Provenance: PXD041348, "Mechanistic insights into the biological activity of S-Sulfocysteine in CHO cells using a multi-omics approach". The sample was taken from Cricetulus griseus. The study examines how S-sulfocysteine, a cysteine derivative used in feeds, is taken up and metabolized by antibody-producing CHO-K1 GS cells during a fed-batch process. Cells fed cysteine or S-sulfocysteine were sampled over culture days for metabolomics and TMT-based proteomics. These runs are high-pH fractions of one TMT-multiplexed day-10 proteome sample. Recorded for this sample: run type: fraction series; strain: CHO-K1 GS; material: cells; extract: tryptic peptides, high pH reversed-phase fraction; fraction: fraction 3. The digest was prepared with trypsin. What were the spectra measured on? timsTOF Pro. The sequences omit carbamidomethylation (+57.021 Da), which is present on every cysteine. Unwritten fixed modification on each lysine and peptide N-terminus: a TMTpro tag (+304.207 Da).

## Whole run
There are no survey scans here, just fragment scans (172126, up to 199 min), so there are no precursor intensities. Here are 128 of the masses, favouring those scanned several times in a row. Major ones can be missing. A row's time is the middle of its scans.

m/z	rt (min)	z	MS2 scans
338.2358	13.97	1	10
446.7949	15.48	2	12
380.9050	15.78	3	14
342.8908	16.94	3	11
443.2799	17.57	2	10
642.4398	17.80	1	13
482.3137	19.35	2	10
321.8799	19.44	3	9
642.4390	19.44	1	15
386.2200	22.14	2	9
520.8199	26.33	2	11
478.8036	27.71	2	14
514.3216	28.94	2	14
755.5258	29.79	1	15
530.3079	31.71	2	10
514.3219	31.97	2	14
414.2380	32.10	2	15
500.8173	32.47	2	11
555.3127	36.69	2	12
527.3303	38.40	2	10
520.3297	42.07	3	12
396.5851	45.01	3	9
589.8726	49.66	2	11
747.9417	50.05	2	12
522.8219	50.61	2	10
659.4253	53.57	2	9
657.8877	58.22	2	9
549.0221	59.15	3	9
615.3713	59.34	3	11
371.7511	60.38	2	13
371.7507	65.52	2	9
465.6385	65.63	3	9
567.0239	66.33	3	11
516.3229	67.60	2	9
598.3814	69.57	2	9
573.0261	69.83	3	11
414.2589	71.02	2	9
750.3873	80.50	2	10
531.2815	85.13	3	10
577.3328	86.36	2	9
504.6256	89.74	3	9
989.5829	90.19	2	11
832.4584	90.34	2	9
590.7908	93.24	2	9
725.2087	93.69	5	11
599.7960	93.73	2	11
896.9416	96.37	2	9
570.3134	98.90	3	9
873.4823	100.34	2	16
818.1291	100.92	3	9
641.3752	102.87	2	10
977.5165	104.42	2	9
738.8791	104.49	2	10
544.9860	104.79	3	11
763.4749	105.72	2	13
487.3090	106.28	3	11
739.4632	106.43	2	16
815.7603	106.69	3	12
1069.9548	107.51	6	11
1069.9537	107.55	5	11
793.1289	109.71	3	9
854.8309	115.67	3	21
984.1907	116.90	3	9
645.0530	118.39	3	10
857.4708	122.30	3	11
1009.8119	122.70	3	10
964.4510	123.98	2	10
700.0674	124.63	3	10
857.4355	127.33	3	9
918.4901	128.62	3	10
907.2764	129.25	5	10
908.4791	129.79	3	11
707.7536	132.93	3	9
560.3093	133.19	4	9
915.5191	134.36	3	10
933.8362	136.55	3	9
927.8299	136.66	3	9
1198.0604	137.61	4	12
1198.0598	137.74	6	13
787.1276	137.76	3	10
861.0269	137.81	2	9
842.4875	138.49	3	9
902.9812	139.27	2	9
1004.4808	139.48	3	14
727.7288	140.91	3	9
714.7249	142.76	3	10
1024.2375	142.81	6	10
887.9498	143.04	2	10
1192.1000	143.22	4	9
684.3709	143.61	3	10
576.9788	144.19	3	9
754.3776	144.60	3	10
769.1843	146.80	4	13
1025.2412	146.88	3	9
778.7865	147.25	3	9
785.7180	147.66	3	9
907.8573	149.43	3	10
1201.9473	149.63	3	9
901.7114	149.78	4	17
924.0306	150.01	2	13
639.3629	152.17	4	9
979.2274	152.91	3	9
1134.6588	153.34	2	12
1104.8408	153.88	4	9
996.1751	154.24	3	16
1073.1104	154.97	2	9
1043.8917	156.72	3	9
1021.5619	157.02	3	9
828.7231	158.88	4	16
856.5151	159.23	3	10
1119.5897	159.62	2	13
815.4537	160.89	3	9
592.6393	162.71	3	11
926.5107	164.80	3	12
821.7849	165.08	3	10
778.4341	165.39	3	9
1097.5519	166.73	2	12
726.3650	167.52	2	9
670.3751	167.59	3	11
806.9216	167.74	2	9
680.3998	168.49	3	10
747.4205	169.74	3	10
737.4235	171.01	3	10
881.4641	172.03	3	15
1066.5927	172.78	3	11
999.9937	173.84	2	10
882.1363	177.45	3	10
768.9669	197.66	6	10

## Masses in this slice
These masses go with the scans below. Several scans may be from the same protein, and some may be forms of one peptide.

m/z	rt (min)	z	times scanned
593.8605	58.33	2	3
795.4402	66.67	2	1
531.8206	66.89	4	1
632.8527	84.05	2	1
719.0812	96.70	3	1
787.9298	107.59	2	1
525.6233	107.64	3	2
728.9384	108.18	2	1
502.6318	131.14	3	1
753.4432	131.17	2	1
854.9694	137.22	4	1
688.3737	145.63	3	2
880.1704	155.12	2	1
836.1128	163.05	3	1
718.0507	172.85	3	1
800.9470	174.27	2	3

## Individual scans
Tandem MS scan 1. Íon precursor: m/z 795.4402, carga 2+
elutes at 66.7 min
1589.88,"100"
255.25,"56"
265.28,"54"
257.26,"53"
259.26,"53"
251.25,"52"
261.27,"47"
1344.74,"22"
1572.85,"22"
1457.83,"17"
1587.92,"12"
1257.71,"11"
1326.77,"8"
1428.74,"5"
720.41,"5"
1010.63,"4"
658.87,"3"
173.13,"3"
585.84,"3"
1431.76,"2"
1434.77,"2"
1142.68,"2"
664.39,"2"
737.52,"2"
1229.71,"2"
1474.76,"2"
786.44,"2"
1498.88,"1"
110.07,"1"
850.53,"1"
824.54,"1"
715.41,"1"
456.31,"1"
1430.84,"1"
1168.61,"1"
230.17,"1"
Rank 1: KSSVCSSLN
Confidence in the match: 90%
Protein: Protein MTSS 1 isoform X8 (Mtss1, A0A9J7K083)
Fragment assignments: 585.84 b5++; 720.41 b8-H2O++; 737.52 b1; 786.44 p-H2O++; 1257.71 b6; 1344.74 b7; 1457.83 b8; 1589.88 p

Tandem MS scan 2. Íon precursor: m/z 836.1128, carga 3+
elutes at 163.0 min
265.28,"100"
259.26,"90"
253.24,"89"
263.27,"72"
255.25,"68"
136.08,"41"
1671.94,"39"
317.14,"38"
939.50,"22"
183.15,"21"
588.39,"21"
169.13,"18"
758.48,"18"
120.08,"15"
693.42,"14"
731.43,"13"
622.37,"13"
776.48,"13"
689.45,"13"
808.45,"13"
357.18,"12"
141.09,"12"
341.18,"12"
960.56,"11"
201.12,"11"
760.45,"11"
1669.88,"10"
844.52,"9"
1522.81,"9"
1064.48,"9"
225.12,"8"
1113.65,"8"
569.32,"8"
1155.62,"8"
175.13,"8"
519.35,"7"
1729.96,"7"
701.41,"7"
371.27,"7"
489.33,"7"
Rank 1: LAVTSYTDIADLMDAGNK
Confidence in the match: 99%
Protein: plus-end-directed kinesin ATPase (LOC100770947, A0A8C2MVX9)
Fragment assignments: 136.08 immonium Y; 489.33 b2; 588.39 b3; 622.37 y3; 689.45 b4; 693.42 y4; 758.48 b5-H2O; 776.48 b5; 808.45 y5; 939.50 y6; 1155.62 b8

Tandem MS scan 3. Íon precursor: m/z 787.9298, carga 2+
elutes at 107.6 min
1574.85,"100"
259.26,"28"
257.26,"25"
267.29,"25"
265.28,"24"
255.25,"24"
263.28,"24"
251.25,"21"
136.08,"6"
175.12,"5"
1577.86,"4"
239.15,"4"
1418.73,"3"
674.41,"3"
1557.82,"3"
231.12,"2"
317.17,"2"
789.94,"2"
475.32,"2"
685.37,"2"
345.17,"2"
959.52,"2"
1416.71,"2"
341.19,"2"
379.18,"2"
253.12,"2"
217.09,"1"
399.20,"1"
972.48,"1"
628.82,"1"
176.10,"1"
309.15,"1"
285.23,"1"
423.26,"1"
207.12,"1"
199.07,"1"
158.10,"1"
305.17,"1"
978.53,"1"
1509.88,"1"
Rank 1: GIQASESYLFR
Confidence in the match: 90%
Protein: NPC intracellular cholesterol transporter 1 precursor (NPC1, Q9JLG3)
Fragment assignments: 136.08 immonium Y; 158.10 y1-NH3; 175.12 y1; 475.32 b2; 674.41 b4; 685.37 y5; 959.52 b7-H2O; 972.48 y8; 1574.85 p

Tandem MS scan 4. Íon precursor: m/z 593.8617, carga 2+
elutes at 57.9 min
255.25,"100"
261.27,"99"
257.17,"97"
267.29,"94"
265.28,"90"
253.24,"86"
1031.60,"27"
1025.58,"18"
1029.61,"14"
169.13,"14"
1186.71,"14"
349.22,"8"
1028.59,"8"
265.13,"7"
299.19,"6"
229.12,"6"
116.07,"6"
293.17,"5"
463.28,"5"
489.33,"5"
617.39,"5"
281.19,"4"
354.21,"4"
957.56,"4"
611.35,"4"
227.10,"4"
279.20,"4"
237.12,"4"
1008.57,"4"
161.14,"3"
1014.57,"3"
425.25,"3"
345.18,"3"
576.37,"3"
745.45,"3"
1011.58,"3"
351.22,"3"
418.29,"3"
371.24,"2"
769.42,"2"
Rank 1: LAQQAPVR
Confidence in the match: 75%
Protein: Protein MTSS 1 isoform X8 (Mtss1, A0A9J7K083), if the peptide is right
Fragment assignments: 354.21 y3-NH3; 371.24 y3; 418.29 b1; 425.25 y4-NH3; 489.33 b2; 617.39 b3; 745.45 b4; 769.42 y7; 1186.71 p

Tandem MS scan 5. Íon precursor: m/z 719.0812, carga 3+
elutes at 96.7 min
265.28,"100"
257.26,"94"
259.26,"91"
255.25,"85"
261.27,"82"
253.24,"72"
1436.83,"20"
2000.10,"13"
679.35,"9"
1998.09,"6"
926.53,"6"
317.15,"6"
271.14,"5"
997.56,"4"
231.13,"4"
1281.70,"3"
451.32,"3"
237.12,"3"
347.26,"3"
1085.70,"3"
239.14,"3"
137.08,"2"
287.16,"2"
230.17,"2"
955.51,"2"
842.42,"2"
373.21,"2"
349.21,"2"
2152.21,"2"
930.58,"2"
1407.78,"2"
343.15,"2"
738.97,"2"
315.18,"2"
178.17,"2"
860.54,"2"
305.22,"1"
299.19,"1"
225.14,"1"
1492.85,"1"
Rank 1: TSADYIDAMKK
Confidence in the match: 90%
Protein: NPC intracellular cholesterol transporter 1 precursor (NPC1, Q9JLG3)
Fragment assignments: 305.22 intact tag; 451.32 y1; 679.35 b4; 842.42 b5; 955.51 b6; 1085.70 y4

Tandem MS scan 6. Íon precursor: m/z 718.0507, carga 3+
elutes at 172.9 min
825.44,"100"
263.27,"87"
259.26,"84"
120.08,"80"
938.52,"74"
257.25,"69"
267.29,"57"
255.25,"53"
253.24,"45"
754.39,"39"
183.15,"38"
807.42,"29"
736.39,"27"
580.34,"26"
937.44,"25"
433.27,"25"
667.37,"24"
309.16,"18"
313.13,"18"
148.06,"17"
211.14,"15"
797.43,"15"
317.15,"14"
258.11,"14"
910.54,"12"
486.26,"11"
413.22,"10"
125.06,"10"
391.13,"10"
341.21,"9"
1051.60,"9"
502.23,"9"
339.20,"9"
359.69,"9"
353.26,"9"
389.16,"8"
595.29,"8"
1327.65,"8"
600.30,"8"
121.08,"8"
Rank 1: QFSSALIDCLINPLQE
Confidence in the match: 99%
Protein: Protein MTSS 1 isoform X8 (Mtss1, A0A9J7K083)
Fragment assignments: 120.08 immonium F; 148.06 y1; 183.15 PL-CO internal; 211.14 PL internal; 258.11 y2-H2O; 339.20 PLQ internal; 433.27 b1; 486.26 y4; 502.23 LIDC internal; 580.34 b2; 600.30 y5; 667.37 b3; 736.39 b4-H2O; 754.39 b4; 807.42 b5-H2O; 825.44 b5; 938.52 b6; 1051.60 b7

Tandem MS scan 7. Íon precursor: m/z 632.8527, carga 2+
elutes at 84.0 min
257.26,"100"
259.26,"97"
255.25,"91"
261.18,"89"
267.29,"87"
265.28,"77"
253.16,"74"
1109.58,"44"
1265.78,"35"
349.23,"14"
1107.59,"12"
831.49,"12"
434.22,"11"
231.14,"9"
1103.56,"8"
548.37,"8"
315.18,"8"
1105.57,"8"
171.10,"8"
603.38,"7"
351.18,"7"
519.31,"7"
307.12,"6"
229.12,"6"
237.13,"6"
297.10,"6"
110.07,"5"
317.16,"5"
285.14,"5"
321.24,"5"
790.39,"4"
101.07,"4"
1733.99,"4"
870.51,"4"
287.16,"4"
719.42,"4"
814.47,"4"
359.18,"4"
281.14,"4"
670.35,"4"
Rank 1: GLQLDMQR
Confidence in the match: 90%
Protein: Protein MTSS 1 isoform X8 (Mtss1, A0A9J7K083)
Fragment assignments: 434.22 y3; 603.38 b3; 790.39 y6; 814.47 b5-NH3; 831.49 b5

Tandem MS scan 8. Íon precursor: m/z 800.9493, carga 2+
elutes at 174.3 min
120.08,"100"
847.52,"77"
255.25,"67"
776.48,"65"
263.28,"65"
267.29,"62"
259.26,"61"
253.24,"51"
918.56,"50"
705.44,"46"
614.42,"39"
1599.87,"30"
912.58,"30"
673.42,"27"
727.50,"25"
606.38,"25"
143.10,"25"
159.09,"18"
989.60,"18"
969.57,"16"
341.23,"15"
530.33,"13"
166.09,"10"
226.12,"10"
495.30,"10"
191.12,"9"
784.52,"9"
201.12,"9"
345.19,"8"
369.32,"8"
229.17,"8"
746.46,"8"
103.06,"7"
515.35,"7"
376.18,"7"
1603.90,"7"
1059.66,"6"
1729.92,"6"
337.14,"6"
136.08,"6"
Rank 1: TTVVAAAAFLDAF
Confidence in the match: 99%
Protein: Protein MTSS 1 isoform X8 (Mtss1, A0A9J7K083)
Fragment assignments: 120.08 immonium F; 166.09 y1; 376.18 FLD internal; 606.38 b3; 705.44 b4; 776.48 b5; 847.52 b6; 918.56 b7; 989.60 b8

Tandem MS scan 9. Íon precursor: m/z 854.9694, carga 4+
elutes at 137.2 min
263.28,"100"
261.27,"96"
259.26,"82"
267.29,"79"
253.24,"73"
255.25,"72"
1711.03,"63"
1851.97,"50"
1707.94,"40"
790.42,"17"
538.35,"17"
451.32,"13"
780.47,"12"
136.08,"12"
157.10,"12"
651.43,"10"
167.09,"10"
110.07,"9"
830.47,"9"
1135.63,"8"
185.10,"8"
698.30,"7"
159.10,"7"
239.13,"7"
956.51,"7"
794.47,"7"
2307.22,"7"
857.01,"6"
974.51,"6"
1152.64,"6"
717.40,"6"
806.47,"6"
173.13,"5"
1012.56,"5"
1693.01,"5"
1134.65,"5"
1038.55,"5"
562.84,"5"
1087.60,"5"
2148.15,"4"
Rank 1: no reliable match

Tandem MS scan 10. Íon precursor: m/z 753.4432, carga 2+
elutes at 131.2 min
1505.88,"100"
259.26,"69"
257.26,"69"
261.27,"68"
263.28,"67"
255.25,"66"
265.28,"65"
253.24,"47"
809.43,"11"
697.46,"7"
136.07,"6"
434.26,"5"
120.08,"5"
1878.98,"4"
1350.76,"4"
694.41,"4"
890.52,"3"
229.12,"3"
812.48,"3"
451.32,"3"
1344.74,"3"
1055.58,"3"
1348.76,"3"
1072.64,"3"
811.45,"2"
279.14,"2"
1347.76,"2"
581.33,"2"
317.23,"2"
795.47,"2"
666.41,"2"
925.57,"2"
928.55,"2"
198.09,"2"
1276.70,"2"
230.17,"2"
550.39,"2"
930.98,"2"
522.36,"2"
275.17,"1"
Rank 1: EFIDFVK
Confidence in the match: 90%
Protein: NPC intracellular cholesterol transporter 1 precursor (NPC1, Q9JLG3)
Fragment assignments: 120.08 immonium F; 434.26 b1; 451.32 y1; 550.39 y2; 581.33 b2; 666.41 a3; 694.41 b3; 697.46 y3; 809.43 b4; 812.48 y4; 925.57 y5; 1055.58 b6; 1072.64 y6; 1505.88 p

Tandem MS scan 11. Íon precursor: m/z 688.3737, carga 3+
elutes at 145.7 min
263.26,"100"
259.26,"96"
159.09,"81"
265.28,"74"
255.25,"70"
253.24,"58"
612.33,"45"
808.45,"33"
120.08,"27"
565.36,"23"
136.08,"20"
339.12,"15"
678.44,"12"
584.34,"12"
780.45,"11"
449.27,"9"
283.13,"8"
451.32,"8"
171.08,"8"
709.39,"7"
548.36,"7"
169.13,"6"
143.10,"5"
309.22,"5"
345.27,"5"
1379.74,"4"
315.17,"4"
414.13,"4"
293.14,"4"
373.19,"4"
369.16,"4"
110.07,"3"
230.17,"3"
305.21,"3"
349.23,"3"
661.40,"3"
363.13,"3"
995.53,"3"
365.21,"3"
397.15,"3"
Rank 1: GSYPVWEDFINK
Confidence in the match: 99%
Protein: Protein MTSS 1 isoform X8 (Mtss1, A0A9J7K083)
Fragment assignments: 120.08 immonium F; 136.08 immonium Y; 159.09 immonium W; 305.21 intact tag; 449.27 b2; 451.32 y1; 565.36 y2; 584.34 a3; 612.33 b3; 678.44 y3; 709.39 b4; 780.45 a5; 808.45 b5

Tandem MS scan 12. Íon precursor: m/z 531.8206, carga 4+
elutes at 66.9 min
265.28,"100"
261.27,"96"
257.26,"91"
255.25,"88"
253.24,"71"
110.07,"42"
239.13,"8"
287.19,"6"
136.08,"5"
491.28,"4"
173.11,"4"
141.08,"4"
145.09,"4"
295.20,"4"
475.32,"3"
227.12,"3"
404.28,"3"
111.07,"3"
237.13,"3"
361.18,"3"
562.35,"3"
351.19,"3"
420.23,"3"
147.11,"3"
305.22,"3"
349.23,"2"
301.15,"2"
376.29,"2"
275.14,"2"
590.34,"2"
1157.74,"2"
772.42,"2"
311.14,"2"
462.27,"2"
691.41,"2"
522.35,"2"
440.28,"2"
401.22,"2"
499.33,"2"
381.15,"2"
Rank 1: VASQLDKDHAK
Confidence in the match: 90%
Protein: Protein MTSS 1 isoform X8 (Mtss1, A0A9J7K083)
Fragment assignments: 110.07 immonium H; 305.22 intact tag; 376.29 a1; 404.28 b1; 475.32 b2; 522.35 y2; 562.35 b3

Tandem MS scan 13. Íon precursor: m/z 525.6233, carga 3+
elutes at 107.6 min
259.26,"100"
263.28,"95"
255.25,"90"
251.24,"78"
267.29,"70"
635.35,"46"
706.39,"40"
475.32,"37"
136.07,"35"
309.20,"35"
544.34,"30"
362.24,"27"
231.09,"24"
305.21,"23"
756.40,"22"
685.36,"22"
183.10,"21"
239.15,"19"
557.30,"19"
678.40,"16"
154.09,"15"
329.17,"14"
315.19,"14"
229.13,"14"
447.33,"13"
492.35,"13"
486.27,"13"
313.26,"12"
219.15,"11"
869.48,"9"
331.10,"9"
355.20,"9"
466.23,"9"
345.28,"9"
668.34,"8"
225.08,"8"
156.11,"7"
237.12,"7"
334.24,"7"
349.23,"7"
Rank 1: GIQASESYLFR
Confidence in the match: 90%
Protein: NPC intracellular cholesterol transporter 1 precursor (NPC1, Q9JLG3)
Fragment assignments: 305.21 intact tag; 334.24 a1; 362.24 b1; 447.33 a2; 475.32 b2; 668.34 y5-NH3; 685.36 y5

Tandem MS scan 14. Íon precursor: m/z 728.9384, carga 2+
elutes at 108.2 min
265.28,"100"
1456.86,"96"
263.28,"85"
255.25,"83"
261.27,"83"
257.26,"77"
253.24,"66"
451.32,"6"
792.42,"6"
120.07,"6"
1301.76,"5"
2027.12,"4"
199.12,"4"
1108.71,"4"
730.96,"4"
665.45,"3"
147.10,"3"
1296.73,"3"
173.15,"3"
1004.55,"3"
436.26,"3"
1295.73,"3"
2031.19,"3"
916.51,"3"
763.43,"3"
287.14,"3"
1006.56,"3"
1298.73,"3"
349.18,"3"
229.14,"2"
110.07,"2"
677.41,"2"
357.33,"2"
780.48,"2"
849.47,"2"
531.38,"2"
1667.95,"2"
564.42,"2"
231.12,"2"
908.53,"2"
Rank 1: MLQDLTK
Confidence in the match: 85%
Protein: Glutamine-dependent NAD(+) synthetase (Nadsyn1, G3HQ62)
Fragment assignments: 436.26 b1; 451.32 y1; 665.45 y3; 677.41 b3; 780.48 y4; 792.42 b4; 908.53 y5; 1006.56 b6; 1456.86 p

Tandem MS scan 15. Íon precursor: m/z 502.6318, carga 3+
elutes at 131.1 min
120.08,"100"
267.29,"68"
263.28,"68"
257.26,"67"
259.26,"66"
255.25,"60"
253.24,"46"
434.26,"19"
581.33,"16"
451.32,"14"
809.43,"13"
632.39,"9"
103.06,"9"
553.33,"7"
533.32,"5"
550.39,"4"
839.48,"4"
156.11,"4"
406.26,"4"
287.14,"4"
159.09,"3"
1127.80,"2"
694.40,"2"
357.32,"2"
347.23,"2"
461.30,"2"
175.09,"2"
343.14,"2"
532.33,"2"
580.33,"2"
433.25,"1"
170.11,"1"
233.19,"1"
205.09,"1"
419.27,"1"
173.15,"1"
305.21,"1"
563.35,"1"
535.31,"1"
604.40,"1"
The same neutral mass as scan 10, in a different charge state and at about the same time. The peaks in common include scan 10's b1, b2, b3, b4, y1 and y2.
Rank 1: EFIDFVK
Confidence in the match: 99%
Protein: NPC intracellular cholesterol transporter 1 precursor (NPC1, Q9JLG3)
Fragment assignments: 120.08 immonium F; 305.21 intact tag; 406.26 a1; 434.26 b1; 451.32 y1; 550.39 y2; 553.33 a2; 581.33 b2; 694.40 b3; 809.43 b4

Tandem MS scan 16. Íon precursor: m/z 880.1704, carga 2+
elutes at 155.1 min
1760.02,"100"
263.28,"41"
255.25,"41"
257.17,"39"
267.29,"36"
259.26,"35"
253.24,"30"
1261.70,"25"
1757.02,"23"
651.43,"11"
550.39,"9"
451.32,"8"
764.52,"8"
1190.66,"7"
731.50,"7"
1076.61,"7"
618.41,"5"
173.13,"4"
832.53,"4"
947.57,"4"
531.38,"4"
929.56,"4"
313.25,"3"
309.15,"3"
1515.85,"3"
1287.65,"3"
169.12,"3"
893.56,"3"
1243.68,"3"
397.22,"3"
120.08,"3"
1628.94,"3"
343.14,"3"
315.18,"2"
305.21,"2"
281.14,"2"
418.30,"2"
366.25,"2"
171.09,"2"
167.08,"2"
Rank 1: unassigned
A peptide near this m/z would explain some peaks: LISLTDENALAGNEELTVK, charge 3, m/z 880.16; its peaks: 451.32 y1; 531.38 b2; 550.39 y2; 618.41 b3; 731.50 b4; 764.52 y4; 893.56 y5; 947.57 b6; 1076.61 b7; 1190.66 b8; 1261.70 b9

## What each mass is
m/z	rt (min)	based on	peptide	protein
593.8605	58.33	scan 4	LAQQAPVR (uncertain)	Mtss1, if the peptide is right
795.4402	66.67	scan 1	KSSVCSSLN	Mtss1
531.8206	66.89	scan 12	VASQLDKDHAK	Mtss1
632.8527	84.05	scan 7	GLQLDMQR	Mtss1
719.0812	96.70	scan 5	TSADYIDAMKK	NPC1
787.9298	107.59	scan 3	GIQASESYLFR	NPC1
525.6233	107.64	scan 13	GIQASESYLFR	NPC1
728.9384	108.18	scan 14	MLQDLTK	Nadsyn1
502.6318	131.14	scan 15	EFIDFVK	NPC1
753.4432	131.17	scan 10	EFIDFVK	NPC1
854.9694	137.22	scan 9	unknown	-
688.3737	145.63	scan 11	GSYPVWEDFINK	Mtss1
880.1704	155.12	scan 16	unknown	-
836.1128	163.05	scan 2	LAVTSYTDIADLMDAGNK	plus-end-directed kinesin ATPase (A0A8C2MVX9)
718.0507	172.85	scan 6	QFSSALIDCLINPLQE	Mtss1
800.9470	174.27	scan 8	TTVVAAAAFLDAF	Mtss1

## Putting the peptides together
- Scans 1, 6, 7, 8, 11 and 12: 6 peptides of Protein MTSS 1 isoform X8 (Mtss1, A0A9J7K083). These scans cover residues 25-36, 46-58, 95-110, 118-128, 274-282 and 490-497 of its 775 residues. Scan 4 may belong here too.
- Scans 3, 5, 10, 13 and 15: 3 peptides of NPC intracellular cholesterol transporter 1 precursor (NPC1, Q9JLG3). These scans cover residues 586-592, 809-819 and 1046-1056 of its 1277 residues.